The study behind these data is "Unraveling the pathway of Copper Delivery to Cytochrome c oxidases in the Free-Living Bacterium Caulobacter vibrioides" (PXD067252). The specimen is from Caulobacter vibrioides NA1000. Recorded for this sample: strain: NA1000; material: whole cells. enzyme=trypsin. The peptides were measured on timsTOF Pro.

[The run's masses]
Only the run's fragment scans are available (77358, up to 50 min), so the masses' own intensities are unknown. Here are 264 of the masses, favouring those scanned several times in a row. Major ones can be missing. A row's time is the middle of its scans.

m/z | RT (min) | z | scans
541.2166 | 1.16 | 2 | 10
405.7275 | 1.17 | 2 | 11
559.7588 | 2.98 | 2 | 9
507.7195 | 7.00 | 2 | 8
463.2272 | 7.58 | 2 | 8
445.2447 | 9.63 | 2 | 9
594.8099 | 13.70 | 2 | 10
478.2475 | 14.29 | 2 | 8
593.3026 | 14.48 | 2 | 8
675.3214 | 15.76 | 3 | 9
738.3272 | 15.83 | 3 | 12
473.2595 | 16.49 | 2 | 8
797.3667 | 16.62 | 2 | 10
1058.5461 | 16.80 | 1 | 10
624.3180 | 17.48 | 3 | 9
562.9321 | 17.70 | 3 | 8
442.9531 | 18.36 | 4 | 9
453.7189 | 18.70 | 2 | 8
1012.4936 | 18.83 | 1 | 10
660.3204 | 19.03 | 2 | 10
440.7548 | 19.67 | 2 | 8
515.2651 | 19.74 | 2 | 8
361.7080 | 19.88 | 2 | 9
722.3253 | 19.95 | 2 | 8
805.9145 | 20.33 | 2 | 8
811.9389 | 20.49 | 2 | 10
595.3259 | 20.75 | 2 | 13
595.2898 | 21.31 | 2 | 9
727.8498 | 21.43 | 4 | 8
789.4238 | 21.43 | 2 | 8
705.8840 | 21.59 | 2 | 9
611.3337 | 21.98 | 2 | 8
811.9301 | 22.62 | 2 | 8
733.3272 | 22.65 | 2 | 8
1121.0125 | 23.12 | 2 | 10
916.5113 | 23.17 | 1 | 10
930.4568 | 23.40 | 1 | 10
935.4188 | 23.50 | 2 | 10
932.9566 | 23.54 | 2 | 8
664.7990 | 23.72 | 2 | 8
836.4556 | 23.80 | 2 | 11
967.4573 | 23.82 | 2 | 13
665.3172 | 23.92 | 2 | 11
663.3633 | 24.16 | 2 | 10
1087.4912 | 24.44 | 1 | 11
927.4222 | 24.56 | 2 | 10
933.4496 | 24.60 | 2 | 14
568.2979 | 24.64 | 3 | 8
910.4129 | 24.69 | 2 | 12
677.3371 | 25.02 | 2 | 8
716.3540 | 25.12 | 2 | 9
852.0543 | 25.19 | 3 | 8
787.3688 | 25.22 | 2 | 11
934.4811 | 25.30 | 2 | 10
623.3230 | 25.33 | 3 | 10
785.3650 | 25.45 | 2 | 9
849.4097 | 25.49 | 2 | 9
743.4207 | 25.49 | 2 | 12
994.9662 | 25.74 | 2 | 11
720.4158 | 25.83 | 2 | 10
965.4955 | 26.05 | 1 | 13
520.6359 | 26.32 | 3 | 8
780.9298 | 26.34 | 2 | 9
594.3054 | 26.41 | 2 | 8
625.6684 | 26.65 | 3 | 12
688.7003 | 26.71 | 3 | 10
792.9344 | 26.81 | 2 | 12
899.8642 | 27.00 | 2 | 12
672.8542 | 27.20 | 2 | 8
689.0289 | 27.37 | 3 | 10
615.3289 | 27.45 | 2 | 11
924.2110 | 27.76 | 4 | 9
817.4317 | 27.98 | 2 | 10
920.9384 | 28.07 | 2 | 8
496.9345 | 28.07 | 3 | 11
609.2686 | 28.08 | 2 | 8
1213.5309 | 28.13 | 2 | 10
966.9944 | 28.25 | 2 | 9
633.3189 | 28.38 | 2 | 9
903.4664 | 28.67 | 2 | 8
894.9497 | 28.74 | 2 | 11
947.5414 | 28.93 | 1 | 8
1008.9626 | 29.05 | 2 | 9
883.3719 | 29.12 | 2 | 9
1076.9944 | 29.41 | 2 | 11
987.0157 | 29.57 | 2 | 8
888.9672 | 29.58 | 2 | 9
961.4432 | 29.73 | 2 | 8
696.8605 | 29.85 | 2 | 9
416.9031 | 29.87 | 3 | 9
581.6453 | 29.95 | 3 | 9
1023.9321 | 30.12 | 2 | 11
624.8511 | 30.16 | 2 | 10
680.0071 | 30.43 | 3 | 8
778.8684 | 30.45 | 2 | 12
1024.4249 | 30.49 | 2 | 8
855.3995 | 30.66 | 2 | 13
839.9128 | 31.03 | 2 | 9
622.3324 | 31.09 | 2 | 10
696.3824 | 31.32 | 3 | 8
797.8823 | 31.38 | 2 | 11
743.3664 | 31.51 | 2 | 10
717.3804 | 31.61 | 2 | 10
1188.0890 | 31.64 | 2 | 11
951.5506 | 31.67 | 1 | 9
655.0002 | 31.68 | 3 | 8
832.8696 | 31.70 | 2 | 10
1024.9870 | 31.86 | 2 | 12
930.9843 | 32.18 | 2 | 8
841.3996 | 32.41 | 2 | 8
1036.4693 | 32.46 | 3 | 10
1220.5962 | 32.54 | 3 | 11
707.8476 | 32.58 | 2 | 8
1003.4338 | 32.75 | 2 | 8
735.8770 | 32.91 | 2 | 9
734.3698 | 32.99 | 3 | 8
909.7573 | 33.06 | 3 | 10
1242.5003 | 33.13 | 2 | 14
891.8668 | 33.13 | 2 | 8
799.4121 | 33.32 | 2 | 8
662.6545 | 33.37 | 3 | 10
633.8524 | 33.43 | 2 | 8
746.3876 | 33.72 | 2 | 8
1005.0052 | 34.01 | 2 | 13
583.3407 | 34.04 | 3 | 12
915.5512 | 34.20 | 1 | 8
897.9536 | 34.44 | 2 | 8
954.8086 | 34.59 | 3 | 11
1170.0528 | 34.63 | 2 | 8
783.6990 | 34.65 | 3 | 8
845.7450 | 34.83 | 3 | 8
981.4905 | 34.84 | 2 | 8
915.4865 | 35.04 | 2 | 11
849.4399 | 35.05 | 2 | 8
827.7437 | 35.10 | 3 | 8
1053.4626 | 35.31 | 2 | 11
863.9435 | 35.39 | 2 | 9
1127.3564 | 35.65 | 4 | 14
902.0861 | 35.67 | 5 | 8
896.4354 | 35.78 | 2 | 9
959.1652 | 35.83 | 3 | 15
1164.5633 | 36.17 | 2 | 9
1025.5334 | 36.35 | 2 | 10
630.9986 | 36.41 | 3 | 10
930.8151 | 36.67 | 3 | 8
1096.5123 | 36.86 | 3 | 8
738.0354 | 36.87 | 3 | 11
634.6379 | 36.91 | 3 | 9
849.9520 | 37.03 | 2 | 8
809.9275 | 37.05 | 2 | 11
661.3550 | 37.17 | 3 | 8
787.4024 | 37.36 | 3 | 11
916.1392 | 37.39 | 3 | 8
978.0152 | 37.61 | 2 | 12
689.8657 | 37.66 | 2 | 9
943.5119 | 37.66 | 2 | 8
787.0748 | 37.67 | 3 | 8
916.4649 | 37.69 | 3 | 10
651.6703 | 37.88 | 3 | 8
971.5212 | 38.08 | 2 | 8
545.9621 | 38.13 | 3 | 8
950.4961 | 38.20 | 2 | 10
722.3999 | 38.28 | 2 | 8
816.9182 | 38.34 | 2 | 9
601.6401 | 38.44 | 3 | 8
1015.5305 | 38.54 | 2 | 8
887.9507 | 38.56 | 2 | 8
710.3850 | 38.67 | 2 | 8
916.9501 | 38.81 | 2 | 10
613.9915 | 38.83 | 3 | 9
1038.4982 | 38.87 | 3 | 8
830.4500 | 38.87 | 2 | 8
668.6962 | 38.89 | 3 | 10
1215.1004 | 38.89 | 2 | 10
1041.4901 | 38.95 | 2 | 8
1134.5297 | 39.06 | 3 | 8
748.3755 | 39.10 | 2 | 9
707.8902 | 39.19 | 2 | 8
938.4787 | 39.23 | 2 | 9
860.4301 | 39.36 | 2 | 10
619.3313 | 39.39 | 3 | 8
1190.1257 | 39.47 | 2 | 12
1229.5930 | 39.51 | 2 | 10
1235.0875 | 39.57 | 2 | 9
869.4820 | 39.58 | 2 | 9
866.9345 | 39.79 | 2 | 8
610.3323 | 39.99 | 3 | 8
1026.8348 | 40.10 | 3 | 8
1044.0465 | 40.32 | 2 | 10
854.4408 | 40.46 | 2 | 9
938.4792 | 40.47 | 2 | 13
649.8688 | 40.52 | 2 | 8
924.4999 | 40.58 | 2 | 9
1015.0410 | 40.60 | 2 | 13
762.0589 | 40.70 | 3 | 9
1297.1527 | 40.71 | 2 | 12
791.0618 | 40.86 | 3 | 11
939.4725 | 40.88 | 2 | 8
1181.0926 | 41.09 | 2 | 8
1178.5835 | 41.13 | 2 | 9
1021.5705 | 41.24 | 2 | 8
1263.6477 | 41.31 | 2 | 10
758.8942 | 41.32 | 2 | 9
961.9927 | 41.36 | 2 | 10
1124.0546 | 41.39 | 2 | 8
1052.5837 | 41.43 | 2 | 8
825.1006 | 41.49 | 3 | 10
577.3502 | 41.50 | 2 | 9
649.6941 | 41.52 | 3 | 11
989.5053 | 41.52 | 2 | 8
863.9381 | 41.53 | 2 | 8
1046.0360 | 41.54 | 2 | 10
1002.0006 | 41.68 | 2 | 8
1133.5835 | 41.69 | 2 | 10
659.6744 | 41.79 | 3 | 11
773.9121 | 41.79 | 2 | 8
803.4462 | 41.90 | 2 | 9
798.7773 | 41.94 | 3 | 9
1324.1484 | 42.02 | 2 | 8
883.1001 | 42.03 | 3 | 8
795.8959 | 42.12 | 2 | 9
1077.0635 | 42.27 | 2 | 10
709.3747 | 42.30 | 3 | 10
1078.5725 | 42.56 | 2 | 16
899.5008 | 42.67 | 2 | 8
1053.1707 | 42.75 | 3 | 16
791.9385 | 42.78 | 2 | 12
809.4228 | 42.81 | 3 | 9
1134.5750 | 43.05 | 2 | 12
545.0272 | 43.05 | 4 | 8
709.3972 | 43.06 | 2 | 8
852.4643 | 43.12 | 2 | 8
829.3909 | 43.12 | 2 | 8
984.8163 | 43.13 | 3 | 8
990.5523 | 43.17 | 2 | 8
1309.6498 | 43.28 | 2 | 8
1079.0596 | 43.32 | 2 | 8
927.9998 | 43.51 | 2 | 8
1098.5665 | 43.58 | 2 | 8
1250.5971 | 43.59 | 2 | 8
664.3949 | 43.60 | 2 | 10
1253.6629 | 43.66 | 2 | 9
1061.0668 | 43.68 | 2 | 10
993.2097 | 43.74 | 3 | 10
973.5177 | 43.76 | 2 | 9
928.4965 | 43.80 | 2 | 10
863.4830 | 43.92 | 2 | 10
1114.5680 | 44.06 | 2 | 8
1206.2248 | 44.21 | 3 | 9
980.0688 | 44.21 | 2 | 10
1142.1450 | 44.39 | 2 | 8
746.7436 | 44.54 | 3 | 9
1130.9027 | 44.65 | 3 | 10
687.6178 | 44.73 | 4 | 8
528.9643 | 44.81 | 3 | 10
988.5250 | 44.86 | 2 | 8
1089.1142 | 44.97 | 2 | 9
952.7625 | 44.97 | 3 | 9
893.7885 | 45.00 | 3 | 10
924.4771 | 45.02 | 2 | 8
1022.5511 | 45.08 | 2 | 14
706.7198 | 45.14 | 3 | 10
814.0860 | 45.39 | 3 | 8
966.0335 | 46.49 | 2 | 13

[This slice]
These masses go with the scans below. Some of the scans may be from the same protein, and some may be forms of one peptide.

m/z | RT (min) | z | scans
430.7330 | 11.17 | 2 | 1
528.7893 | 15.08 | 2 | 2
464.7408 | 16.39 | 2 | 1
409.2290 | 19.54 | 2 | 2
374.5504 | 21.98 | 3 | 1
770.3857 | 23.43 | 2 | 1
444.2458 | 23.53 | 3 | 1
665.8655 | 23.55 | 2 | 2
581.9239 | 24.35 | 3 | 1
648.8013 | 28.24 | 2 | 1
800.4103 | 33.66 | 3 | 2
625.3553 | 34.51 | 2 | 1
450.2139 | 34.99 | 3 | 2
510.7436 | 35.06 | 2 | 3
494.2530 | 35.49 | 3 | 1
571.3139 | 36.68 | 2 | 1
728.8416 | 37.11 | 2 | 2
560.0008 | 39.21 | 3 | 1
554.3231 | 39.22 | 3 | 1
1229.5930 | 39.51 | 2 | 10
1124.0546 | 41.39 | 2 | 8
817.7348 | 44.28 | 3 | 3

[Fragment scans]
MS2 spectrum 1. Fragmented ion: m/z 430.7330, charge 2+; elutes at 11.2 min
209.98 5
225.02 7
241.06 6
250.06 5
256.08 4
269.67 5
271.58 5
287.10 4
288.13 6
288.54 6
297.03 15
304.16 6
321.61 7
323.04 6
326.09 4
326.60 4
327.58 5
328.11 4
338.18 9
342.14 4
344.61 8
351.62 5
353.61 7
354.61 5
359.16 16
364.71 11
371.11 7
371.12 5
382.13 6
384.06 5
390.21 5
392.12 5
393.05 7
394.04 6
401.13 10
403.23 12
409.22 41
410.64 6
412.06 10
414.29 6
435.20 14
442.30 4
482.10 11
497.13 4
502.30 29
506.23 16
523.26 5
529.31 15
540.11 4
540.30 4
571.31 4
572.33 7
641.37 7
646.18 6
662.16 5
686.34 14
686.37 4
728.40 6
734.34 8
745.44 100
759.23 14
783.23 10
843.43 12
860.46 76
First choice: DSRVVER 90%
From: Small ribosomal subunit protein uS9 (rpsI, B8H554)
Fragment ions:
- 304.16: y2
- 342.14: b3-NH3
- 359.16: b3
- 403.23: y3
- 502.30: y4
- 641.37: y5-NH3
- 686.34: b6
- 728.40: y6-NH3
- 745.44: y6
- 860.46: precursor

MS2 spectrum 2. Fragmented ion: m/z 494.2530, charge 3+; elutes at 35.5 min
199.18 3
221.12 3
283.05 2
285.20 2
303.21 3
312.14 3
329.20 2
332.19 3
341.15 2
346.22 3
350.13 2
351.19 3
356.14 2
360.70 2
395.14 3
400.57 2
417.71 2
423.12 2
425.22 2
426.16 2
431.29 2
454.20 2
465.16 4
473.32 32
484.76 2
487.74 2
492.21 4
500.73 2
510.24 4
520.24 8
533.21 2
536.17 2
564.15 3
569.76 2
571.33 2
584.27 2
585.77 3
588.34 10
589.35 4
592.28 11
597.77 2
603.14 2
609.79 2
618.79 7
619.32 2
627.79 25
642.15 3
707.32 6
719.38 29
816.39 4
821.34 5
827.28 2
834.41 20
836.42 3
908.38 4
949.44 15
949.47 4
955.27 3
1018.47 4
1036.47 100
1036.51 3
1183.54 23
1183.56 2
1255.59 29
First choice: LIAFSDDMDGLRK 99%
From: Lysine--tRNA ligase (lysS, B8GXH3)
Fragment ions:
- 199.18: a2
- 285.20: y2-H2O
- 303.21: y2
- 332.19: internal IAF
- 350.13: internal FSD
- 351.19: y6-H2O(2+)
- 417.71: y7(2+)
- 465.16: internal FSDD
- 473.32: y4
- 571.33: y5-NH3
- 588.34: y5
- 592.28: y10(2+)
- 618.79: y11-H2O(2+)
- 627.79: y11(2+)
- 719.38: y6
- 816.39: y7-H2O
- 834.41: y7
- 949.44: y8
- 1018.47: y9-H2O
- 1036.47: y9
- 1183.54: y10

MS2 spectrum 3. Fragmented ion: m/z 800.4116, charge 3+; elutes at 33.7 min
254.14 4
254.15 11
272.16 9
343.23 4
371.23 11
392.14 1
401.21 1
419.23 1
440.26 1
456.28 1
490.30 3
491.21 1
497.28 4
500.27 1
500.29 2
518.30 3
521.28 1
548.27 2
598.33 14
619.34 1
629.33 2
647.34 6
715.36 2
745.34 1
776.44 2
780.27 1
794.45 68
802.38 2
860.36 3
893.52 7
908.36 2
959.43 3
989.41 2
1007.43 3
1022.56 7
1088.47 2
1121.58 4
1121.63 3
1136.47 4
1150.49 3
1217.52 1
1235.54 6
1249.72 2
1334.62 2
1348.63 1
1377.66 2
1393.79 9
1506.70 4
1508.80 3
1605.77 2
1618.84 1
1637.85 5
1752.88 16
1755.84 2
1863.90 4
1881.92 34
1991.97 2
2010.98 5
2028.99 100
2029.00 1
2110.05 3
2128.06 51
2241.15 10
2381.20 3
First choice: GTIVFEDEDGSKVEVPVTGGHVK 99%
From: Lysine--tRNA ligase (lysS, B8GXH3)
Fragment ions:
- 254.15: b3-H2O
- 272.16: b3
- 343.23: a4
- 371.23: b4
- 392.14: internal FED
- 440.26: y4
- 456.28: internal KVEV
- 490.30: a5
- 491.21: internal VFED
- 497.28: y5
- 500.29: b5-H2O
- 518.30: b5
- 598.33: y6
- 619.34: a6
- 629.33: b6-H2O
- 647.34: b6
- 745.34: b14-NH3(2+)
- 776.44: y8-H2O
- 794.45: y8
- 893.52: y9
- 1022.56: y10
- 1121.63: y11
- 1150.49: b11
- 1249.72: y12
- 1377.66: b13
- 1393.79: y14
- 1506.70: b14
- 1508.80: y15
- 1605.77: b15
- 1637.85: y16
- 1752.88: y17
- 1863.90: y18-H2O
- 1881.92: y18
- 2010.98: y19-H2O
- 2028.99: y19
- 2110.05: y20-H2O
- 2128.06: y20
- 2241.15: y21

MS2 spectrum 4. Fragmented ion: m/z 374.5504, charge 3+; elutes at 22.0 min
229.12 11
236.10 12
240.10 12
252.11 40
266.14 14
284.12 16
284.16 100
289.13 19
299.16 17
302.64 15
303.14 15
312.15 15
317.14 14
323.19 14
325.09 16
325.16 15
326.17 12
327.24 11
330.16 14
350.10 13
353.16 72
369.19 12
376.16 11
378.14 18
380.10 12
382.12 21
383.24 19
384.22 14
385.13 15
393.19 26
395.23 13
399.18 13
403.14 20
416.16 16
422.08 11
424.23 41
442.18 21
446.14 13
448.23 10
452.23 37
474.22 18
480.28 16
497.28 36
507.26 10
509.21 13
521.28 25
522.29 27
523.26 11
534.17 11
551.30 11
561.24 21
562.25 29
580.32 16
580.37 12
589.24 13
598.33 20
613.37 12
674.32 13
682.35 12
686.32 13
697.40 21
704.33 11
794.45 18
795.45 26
Relative to scan 3, this peptide measures about 1277.58 Da lighter. The peaks in common include scan 3's y5, y6 and y8.
First choice: VEVPVTGGHVK 90%
From: Lysine--tRNA ligase (lysS, B8GXH3)
Fragment ions:
- 383.24: y3
- 497.28: y5
- 580.32: y6-H2O
- 598.33: y6
- 697.40: y7
- 794.45: y8

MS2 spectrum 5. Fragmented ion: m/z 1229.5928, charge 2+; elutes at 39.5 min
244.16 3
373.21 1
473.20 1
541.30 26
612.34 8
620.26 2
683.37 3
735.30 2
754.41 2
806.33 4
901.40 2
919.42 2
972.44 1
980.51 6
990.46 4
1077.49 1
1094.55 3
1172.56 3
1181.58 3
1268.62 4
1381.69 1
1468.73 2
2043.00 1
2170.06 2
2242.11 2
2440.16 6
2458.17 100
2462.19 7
First choice: TDAQGFDALASLSSNPEAAAPAEPK 99%
From: Small ribosomal subunit protein uS9 (rpsI, B8H554)
Fragment ions:
- 244.16: y2
- 373.21: y3
- 473.20: b5
- 541.30: y5
- 612.34: y6
- 620.26: b6
- 683.37: y7
- 735.30: b7
- 754.41: y8
- 806.33: b8
- 901.40: b9-H2O
- 919.42: b9
- 972.44: b10-H2O
- 980.51: y10
- 990.46: b10
- 1077.49: b11
- 1094.55: y11
- 1172.56: b12-H2O
- 1181.58: y12
- 1268.62: y13
- 1381.69: y14
- 1468.73: y15
- 2043.00: y21
- 2242.11: y23
- 2458.17: precursor

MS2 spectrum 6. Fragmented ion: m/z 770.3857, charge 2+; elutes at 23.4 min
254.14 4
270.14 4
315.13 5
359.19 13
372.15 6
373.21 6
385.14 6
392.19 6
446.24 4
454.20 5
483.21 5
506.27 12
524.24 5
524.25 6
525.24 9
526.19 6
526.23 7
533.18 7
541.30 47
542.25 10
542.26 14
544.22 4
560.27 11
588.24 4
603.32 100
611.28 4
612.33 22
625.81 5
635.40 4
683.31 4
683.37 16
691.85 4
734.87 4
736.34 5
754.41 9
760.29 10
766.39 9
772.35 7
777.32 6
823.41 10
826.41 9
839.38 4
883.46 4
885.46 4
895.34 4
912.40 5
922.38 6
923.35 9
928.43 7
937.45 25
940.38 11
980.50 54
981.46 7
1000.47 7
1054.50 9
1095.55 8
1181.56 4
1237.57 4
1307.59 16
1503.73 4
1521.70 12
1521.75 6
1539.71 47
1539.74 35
Against scan 5, this peptide measures about 918.41 Da lighter. Shared peaks include that scan's y3, y5, y6, y7, y8, y10 and y12.
First choice: ASLSSNPEAAAPAEPK 99%
From: Small ribosomal subunit protein uS9 (rpsI, B8H554)
Fragment ions:
- 359.19: b4
- 373.21: y3
- 541.30: y5
- 542.26: b6-H2O
- 560.27: b6
- 612.33: y6
- 625.81: y13-H2O(2+)
- 683.37: y7
- 734.87: y15(2+)
- 754.41: y8
- 839.38: b9-H2O
- 883.46: y9
- 928.43: b10
- 980.50: y10
- 981.46: b11-H2O
- 1181.56: y12

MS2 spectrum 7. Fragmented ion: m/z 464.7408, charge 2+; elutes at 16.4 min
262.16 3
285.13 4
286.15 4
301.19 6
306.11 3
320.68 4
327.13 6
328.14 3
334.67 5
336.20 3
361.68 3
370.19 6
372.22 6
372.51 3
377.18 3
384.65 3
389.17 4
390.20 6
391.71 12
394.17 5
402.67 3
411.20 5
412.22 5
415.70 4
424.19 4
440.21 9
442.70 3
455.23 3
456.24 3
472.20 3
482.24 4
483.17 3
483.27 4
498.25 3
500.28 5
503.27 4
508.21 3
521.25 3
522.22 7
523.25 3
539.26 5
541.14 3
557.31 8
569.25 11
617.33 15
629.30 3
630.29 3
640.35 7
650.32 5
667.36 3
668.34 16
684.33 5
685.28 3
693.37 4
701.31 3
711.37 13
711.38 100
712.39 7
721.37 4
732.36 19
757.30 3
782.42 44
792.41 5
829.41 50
First choice: VPDNIENK 99%
From: Lysine--tRNA ligase (lysS, B8GXH3)
Fragment ions:
- 327.13: internal PDN
- 390.20: y3
- 440.21: internal PDNI
- 456.24: precursor-NH3(2+)
- 472.20: internal DNIE
- 617.33: y5
- 650.32: b6-H2O
- 668.34: b6
- 732.36: y6
- 829.41: y7

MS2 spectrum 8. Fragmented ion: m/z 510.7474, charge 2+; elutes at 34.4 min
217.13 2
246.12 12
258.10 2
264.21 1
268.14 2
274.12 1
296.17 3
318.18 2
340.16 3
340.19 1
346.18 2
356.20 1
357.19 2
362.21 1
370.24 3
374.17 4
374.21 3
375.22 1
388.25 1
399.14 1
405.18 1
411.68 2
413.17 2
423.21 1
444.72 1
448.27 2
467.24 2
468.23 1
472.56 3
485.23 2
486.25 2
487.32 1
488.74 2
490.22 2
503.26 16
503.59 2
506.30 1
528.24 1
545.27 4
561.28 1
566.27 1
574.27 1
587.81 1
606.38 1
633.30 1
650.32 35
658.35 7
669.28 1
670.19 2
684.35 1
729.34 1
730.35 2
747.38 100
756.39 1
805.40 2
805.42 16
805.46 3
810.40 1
First choice: SWPFEQAR 99%
From: Lysine--tRNA ligase (lysS, B8GXH3)
Fragment ions:
- 246.12: a2
- 274.12: b2
- 356.20: y3-H2O
- 357.19: y3-NH3
- 374.17: internal PFE
- 374.21: y3
- 405.18: internal FEQ
- 467.24: y7(2+)
- 503.26: y4
- 633.30: y5-NH3
- 650.32: y5
- 730.35: y6-NH3
- 747.38: y6

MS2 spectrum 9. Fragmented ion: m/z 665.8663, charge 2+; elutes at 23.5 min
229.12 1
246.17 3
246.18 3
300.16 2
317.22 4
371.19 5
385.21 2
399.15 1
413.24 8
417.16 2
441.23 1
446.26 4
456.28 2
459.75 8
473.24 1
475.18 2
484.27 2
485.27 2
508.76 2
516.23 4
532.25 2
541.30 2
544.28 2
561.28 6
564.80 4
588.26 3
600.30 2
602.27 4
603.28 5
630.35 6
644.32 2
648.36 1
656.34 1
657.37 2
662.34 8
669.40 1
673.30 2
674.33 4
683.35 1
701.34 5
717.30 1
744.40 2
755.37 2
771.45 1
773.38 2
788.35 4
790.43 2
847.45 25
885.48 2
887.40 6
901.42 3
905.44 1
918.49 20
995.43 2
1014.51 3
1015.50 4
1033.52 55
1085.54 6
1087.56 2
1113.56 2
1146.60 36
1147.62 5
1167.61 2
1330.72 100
First choice: ALIDAGKTDEAVK 99%
From: Lysine--tRNA ligase (lysS, B8GXH3)
Fragment ions:
- 246.18: y2
- 300.16: internal IDA
- 317.22: y3
- 413.24: b4
- 417.16: internal TDEA
- 446.26: y4
- 456.28: a5
- 459.75: y9(2+)
- 484.27: b5
- 541.30: b6
- 561.28: y5
- 564.80: y11-H2O(2+)
- 630.35: y12(2+)
- 644.32: y6-H2O
- 662.34: y6
- 669.40: b7
- 790.43: y7
- 847.45: y8
- 885.48: b9
- 918.49: y9
- 1014.51: b10
- 1015.50: y10-H2O
- 1033.52: y10
- 1085.54: b11
- 1146.60: y11
- 1167.61: b12-NH3
- 1330.72: precursor

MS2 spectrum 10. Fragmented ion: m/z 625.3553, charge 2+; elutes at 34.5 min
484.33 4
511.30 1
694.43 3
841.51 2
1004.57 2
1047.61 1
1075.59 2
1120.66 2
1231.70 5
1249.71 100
First choice: EVYFARPVLR 90%
From: Small ribosomal subunit protein uS9 (rpsI, B8H554)
Fragment ions:
- 484.33: y4
- 511.30: y8(2+)
- 694.43: y6-NH3
- 841.51: y7-NH3
- 1004.57: y8-NH3
- 1075.59: b9
- 1120.66: y9
- 1249.71: precursor

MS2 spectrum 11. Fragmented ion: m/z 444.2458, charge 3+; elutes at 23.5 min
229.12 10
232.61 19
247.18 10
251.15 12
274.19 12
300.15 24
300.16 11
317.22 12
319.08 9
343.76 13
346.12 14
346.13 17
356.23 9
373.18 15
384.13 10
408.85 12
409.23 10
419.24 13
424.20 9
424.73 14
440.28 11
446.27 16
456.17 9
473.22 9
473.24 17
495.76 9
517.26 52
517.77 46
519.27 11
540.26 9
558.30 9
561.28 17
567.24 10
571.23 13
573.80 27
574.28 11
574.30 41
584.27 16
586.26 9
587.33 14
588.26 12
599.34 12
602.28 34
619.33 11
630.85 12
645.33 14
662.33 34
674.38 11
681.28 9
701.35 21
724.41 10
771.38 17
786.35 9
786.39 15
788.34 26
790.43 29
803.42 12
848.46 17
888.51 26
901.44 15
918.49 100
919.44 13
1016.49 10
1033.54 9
The same neutral mass as scan 9, at another charge and at about the same time. Recurring here: that scan's y3, y4, y5, y6, y7 and y9.
First choice: ALIDAGKTDEAVK 99%
From: Lysine--tRNA ligase (lysS, B8GXH3)
Fragment ions:
- 300.16: internal IDA
- 317.22: y3
- 446.27: y4
- 517.26: y10(2+)
- 561.28: y5
- 573.80: y11(2+)
- 662.33: y6
- 790.43: y7
- 918.49: y9
- 1016.49: y10-NH3

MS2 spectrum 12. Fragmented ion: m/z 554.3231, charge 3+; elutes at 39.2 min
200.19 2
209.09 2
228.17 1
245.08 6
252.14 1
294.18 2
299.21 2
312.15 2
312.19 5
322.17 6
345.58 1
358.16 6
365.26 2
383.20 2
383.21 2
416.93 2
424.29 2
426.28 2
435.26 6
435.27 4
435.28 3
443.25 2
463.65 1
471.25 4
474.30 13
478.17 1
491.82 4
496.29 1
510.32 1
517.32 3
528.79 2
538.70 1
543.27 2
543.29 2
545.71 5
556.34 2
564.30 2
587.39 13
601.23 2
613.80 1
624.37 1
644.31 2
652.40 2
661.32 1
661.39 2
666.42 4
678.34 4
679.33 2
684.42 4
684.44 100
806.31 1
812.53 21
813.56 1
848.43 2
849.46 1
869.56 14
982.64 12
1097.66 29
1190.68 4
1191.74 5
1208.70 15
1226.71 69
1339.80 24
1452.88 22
First choice: [-17.0265]-QPLIEDLGKPLTVVR 99%
From: Lysine--tRNA ligase (lysS, B8GXH3)
Fragment ions:
- 209.09: b2
- 245.08: internal ED
- 294.18: a3
- 299.21: internal LGK
- 312.19: internal PLT
- 322.17: b3
- 358.16: internal IED
- 426.28: y8-H2O(2+)
- 435.26: b4
- 435.28: y8(2+)
- 471.25: internal LIED
- 474.30: y4
- 491.82: y9(2+)
- 517.32: y14(3+)
- 528.79: b10-H2O(2+)
- 564.30: b5
- 587.39: y5
- 661.32: b6-H2O
- 661.39: y12-H2O(2+)
- 666.42: y6-H2O
- 679.33: b6
- 684.44: y6
- 812.53: y7
- 869.56: y8
- 982.64: y9
- 1097.66: y10
- 1208.70: y11-H2O
- 1226.71: y11
- 1339.80: y12
- 1452.88: y13

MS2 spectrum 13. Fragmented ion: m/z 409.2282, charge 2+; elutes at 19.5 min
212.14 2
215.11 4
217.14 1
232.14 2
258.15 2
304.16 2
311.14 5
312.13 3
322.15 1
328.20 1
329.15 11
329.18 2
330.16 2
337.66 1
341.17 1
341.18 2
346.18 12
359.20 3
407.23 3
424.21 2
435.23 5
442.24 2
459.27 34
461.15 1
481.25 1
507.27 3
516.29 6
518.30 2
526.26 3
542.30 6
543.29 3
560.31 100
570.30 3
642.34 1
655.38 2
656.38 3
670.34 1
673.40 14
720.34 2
First choice: GSITINGR 99%
From: Small ribosomal subunit protein uS9 (rpsI, B8H554)
Fragment ions:
- 215.11: y2-NH3
- 232.14: y2
- 258.15: b3
- 328.20: y6-H2O(2+)
- 329.15: y3-NH3
- 341.18: b4-H2O
- 346.18: y3
- 442.24: y4-NH3
- 459.27: y4
- 542.30: y5-H2O
- 543.29: y5-NH3
- 560.31: y5
- 655.38: y6-H2O
- 673.40: y6

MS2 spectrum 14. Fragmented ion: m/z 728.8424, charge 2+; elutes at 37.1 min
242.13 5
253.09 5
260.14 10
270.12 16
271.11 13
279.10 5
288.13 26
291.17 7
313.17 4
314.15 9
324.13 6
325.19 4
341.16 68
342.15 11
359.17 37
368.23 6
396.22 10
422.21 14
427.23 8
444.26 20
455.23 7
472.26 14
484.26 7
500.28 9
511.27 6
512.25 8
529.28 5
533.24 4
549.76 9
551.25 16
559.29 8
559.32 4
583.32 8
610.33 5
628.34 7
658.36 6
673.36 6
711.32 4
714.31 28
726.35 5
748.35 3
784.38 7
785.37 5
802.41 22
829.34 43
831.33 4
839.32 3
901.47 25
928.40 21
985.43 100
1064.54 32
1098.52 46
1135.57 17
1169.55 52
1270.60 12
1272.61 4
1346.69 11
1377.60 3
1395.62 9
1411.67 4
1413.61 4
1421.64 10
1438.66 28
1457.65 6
First choice: WTALGVDYEMSGK 99%
From: Lysine--tRNA ligase (lysS, B8GXH3)
Fragment ions:
- 260.14: a2
- 270.12: b2-H2O
- 279.10: internal DY
- 288.13: b2
- 291.17: y3
- 341.16: b3-H2O
- 359.17: b3
- 422.21: y4
- 444.26: a4
- 472.26: b4
- 511.27: b5-H2O
- 529.28: b5
- 533.24: y5-H2O
- 549.76: y10(2+)
- 551.25: y5
- 610.33: b6-H2O
- 628.34: b6
- 714.31: y6
- 829.34: y7
- 928.40: y8
- 985.43: y9
- 1098.52: y10
- 1169.55: y11
- 1270.60: y12

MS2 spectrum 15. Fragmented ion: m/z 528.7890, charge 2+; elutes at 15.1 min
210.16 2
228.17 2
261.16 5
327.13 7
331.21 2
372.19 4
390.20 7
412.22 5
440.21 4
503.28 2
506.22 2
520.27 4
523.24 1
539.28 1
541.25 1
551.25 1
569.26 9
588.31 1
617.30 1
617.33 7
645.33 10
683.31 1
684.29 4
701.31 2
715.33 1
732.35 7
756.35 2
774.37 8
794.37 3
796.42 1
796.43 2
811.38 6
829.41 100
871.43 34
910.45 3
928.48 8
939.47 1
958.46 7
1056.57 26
Relative to scan 7, this peptide measures about 128.10 Da heavier. Recurring here: scan 7's y3, y5, y6 and y7. Shifted by that mass: that scan's b6 to 796.42 (b7 here).
First choice: KVPDNIENK 99%
From: Lysine--tRNA ligase (lysS, B8GXH3)
Fragment ions:
- 210.16: b2-H2O
- 228.17: b2
- 261.16: y2
- 327.13: internal PDN
- 372.19: y3-H2O
- 390.20: y3
- 440.21: internal PDNI
- 503.28: y4
- 520.27: precursor-NH3(2+)
- 569.26: internal PDNIE
- 617.33: y5
- 715.33: y6-NH3
- 732.35: y6
- 796.42: b7
- 811.38: y7-H2O
- 829.41: y7
- 910.45: b8
- 928.48: y8
- 1056.57: precursor
Another precursor seems to contribute: VSPEGQEGVR (2+, m/z 529.27): y3 331.21, y5 588.31, y6 645.33, y7 774.37, y8 871.43, y9 958.46

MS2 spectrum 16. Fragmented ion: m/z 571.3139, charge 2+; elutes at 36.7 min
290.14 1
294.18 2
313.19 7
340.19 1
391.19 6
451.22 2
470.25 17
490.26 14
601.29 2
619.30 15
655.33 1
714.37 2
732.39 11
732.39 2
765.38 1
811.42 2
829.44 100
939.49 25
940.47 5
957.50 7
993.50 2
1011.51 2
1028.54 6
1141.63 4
First choice: IAQPLEVTDR 99%
From: Small ribosomal subunit protein uS9 (rpsI, B8H554)
Fragment ions:
- 290.14: y2
- 313.19: b3
- 340.19: internal PLE
- 391.19: y3
- 470.25: y8-H2O(2+)
- 490.26: y4
- 601.29: y5-H2O
- 619.30: y5
- 655.33: internal PLEVTD
- 732.39: y6
- 829.44: y7
- 939.49: y8-H2O
- 940.47: y8-NH3
- 957.50: y8
- 1011.51: y9-NH3
- 1028.54: y9

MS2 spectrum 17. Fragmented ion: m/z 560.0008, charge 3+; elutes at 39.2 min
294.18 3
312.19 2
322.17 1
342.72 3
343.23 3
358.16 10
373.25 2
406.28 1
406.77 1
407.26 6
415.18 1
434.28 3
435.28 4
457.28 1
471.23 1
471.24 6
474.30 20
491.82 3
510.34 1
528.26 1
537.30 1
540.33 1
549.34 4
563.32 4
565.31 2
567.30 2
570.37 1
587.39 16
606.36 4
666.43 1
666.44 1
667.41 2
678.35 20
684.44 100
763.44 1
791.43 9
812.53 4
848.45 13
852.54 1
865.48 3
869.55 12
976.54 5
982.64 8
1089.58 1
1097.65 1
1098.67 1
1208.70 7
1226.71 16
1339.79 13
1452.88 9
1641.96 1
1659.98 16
Relative to scan 12, this peptide measures about 17.03 Da heavier. Recurring here: that scan's y8, y8(2+), y9, y9(2+), y10, y11, y12 and y13.
First choice: QPLIEDLGKPLTVVR 99%
From: Lysine--tRNA ligase (lysS, B8GXH3)
Fragment ions:
- 294.18: internal PLT-H2O
- 312.19: internal PLT
- 322.17: b3-NH3
- 342.72: y6(2+)
- 358.16: internal IED
- 373.25: y3
- 406.77: y7(2+)
- 415.18: internal EDLG
- 434.28: b4-H2O
- 435.28: y8(2+)
- 457.28: y4-NH3
- 471.24: internal LIED
- 474.30: y4
- 491.82: y9(2+)
- 537.30: b10-H2O(2+)
- 540.33: y10-H2O(2+)
- 549.34: y10(2+)
- 563.32: b5-H2O
- 587.39: y5
- 666.43: y6-H2O
- 667.41: y6-NH3
- 678.35: b6-H2O
- 684.44: y6
- 791.43: b7-H2O
- 812.53: y7
- 848.45: b8-H2O
- 852.54: y8-NH3
- 869.55: y8
- 976.54: b9-H2O
- 982.64: y9
- 1097.65: y10
- 1208.70: y11-H2O
- 1226.71: y11
- 1339.79: y12
- 1452.88: y13

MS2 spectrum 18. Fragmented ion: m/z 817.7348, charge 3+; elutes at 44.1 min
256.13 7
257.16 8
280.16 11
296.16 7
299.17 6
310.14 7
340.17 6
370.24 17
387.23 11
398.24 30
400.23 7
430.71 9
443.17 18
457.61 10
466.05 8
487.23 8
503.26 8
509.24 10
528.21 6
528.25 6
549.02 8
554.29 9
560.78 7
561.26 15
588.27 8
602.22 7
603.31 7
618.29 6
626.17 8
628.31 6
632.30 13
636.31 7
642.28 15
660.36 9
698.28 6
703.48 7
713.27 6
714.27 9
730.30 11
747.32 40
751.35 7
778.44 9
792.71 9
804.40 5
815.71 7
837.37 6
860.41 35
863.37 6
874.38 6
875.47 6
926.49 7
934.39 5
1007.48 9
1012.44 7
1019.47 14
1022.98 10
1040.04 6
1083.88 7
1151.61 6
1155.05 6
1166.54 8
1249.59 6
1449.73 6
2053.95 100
First choice: ALGGVPPEGFNYELFLDENNQK 90%
From: Lysine--tRNA ligase (lysS, B8GXH3)
Fragment ions:
- 257.16: y2-H2O
- 299.17: b4
- 370.24: a5
- 398.24: b5
- 430.71: y7(2+)
- 503.26: y4
- 528.25: internal PPEGF
- 560.78: y9(2+)
- 632.30: y5
- 730.30: y6-NH3
- 747.32: y6
- 860.41: y7
- 1007.48: y8
- 1249.59: y10
- 2053.95: y17

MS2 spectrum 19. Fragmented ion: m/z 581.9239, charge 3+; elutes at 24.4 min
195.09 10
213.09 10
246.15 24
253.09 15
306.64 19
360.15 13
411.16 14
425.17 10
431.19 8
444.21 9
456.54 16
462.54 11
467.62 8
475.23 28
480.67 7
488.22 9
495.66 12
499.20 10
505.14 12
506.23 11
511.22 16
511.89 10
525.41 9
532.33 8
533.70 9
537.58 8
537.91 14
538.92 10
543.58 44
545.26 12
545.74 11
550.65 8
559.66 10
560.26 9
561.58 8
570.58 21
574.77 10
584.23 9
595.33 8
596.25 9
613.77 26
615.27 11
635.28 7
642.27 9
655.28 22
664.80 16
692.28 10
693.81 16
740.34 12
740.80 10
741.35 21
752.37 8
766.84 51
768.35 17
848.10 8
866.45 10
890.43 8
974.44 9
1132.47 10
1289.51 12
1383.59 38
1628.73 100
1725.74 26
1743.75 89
First choice: DPFGTHDSFGAHNN[+0.9840]AR 80%; alternatively DPFGTHDSFGAHN[+0.9840]NAR 15%
From: Lysine--tRNA ligase (lysS, B8GXH3)
Fragment ions for the leading candidate:
- 213.09: b2
- 246.15: y2
- 306.64: y5(2+)
- 360.15: b3
- 411.16: internal GTHD
- 444.21: y8(2+)
- 475.23: y4
- 613.77: y11(2+)
- 635.28: b12(2+)
- 655.28: b6
- 692.28: b13(2+)
- 740.34: y7
- 740.80: b14-H2O(2+)
- 974.44: y9
- 1132.47: b11
- 1383.59: b13
- 1628.73: y15
- 1743.75: precursor

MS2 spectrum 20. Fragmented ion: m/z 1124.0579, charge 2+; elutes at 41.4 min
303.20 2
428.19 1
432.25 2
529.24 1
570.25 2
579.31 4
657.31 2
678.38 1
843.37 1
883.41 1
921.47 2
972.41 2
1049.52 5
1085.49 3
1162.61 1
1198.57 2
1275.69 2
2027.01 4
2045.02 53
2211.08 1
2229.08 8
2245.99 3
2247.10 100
First choice: AMPAGTQDAELIQNEVFEVGK 99%
From: Lysine--tRNA ligase (lysS, B8GXH3)
Fragment ions:
- 303.20: y3
- 428.19: b5
- 432.25: y4
- 529.24: b6
- 570.25: internal PAGTQD
- 579.31: y5
- 657.31: b7
- 678.38: y6
- 843.37: b9
- 921.47: y8
- 972.41: b10
- 1049.52: y9
- 1085.49: b11
- 1162.61: y10
- 1198.57: b12
- 1275.69: y11
- 2027.01: y19-H2O
- 2045.02: y19
- 2247.10: precursor

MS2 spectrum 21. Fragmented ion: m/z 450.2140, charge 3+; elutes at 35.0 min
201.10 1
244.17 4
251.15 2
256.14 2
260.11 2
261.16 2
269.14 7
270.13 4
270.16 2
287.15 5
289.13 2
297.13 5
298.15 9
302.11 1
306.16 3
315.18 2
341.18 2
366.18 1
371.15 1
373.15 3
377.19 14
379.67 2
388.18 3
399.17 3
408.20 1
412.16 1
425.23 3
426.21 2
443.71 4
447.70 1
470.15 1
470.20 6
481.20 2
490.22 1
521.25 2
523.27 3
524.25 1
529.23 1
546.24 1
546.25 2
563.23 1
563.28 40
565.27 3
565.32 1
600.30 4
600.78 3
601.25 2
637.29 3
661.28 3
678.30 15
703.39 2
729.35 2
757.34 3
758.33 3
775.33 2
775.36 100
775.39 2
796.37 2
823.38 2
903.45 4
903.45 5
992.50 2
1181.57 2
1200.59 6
First choice: MQWKPDWAMR 99%
From: Lysine--tRNA ligase (lysS, B8GXH3)
Fragment ions:
- 260.11: b2
- 289.13: y2-NH3
- 302.11: internal DW
- 306.16: y2
- 315.18: internal WK
- 341.18: internal KPD
- 373.15: internal DWA
- 377.19: y3
- 379.67: y6-NH3(2+)
- 388.18: y6(2+)
- 399.17: internal PDW
- 443.71: y7-NH3(2+)
- 470.20: internal PDWA
- 546.25: y4-NH3
- 563.28: y4
- 600.30: y9-H2O(2+)
- 600.78: y9-NH3(2+)
- 601.25: internal PDWAM
- 661.28: y5-NH3
- 678.30: y5
- 757.34: y6-H2O
- 758.33: y6-NH3
- 775.36: y6
- 903.45: y7

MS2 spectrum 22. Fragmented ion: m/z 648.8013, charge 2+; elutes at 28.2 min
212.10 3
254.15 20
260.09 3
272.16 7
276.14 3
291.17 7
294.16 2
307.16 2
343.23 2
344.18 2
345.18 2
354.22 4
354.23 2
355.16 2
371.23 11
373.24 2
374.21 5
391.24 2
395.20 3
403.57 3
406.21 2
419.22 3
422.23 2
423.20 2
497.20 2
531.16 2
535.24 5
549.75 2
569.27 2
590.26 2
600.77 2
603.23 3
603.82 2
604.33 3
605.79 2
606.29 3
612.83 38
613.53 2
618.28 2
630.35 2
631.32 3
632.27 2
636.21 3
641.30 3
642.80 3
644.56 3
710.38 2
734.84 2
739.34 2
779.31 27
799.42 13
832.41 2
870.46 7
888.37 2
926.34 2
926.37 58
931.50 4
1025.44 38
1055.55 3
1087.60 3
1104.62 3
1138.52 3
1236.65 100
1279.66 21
Against scan 3, the neutral mass is about 1102.62 Da lighter. The peaks in common include scan 3's b3 and b4. Moved by the same mass: scan 3's y14 to 291.17 (y3 here), y18 to 779.31 (y7 here), y19 to 926.37 (y8 here), y20 to 1025.44 (y9 here), y21 to 1138.52 (y10 here).
First choice: GTIVFEDEDGSK 99%
From: Lysine--tRNA ligase (lysS, B8GXH3)
Fragment ions:
- 254.15: b3-H2O
- 260.09: internal DGS
- 272.16: b3
- 291.17: y3
- 371.23: b4
- 535.24: y5
- 779.31: y7
- 926.37: y8
- 1025.44: y9
- 1138.52: y10

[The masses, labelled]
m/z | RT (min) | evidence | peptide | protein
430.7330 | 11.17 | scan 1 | DSRVVER | rpsI
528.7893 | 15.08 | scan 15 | KVPDNIENK | lysS
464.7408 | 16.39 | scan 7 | VPDNIENK | lysS
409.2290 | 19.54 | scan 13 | GSITINGR | rpsI
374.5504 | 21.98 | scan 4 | VEVPVTGGHVK | lysS
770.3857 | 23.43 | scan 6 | ASLSSNPEAAAPAEPK | rpsI
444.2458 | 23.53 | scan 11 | ALIDAGKTDEAVK | lysS
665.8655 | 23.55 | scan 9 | ALIDAGKTDEAVK | lysS
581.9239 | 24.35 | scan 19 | DPFGTHDSFGAHNN[+0.9840]AR (site uncertain) | lysS
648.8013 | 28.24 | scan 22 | GTIVFEDEDGSK | lysS
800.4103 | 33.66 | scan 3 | GTIVFEDEDGSKVEVPVTGGHVK | lysS
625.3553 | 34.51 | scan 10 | EVYFARPVLR | rpsI
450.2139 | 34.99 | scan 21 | MQWKPDWAMR | lysS
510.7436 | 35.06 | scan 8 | SWPFEQAR | lysS
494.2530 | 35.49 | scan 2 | LIAFSDDMDGLRK | lysS
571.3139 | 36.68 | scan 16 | IAQPLEVTDR | rpsI
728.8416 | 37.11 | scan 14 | WTALGVDYEMSGK | lysS
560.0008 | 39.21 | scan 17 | QPLIEDLGKPLTVVR | lysS
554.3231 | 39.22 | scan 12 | [-17.0265]-QPLIEDLGKPLTVVR | lysS
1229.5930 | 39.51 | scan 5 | TDAQGFDALASLSSNPEAAAPAEPK | rpsI
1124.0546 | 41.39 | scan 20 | AMPAGTQDAELIQNEVFEVGK | lysS
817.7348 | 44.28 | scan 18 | ALGGVPPEGFNYELFLDENNQK | lysS

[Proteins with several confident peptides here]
- Scans 1, 5, 6, 10, 13 and 16: 6 peptides of Small ribosomal subunit protein uS9 (rpsI, B8H554). These scans cover residues 2-26, 53-60, 63-72, 75-84 and 134-140 of its 157 residues.
- Scans 2, 3, 4, 7, 8, 9, 11, 12, 14, 15, 17, 18, 19, 20, 21 and 22: 14 peptides of Lysine--tRNA ligase (lysS, B8GXH3). These scans cover residues 14-21, 43-55, 106-157, 239-284, 299-320 and 484-504 of its 552 residues.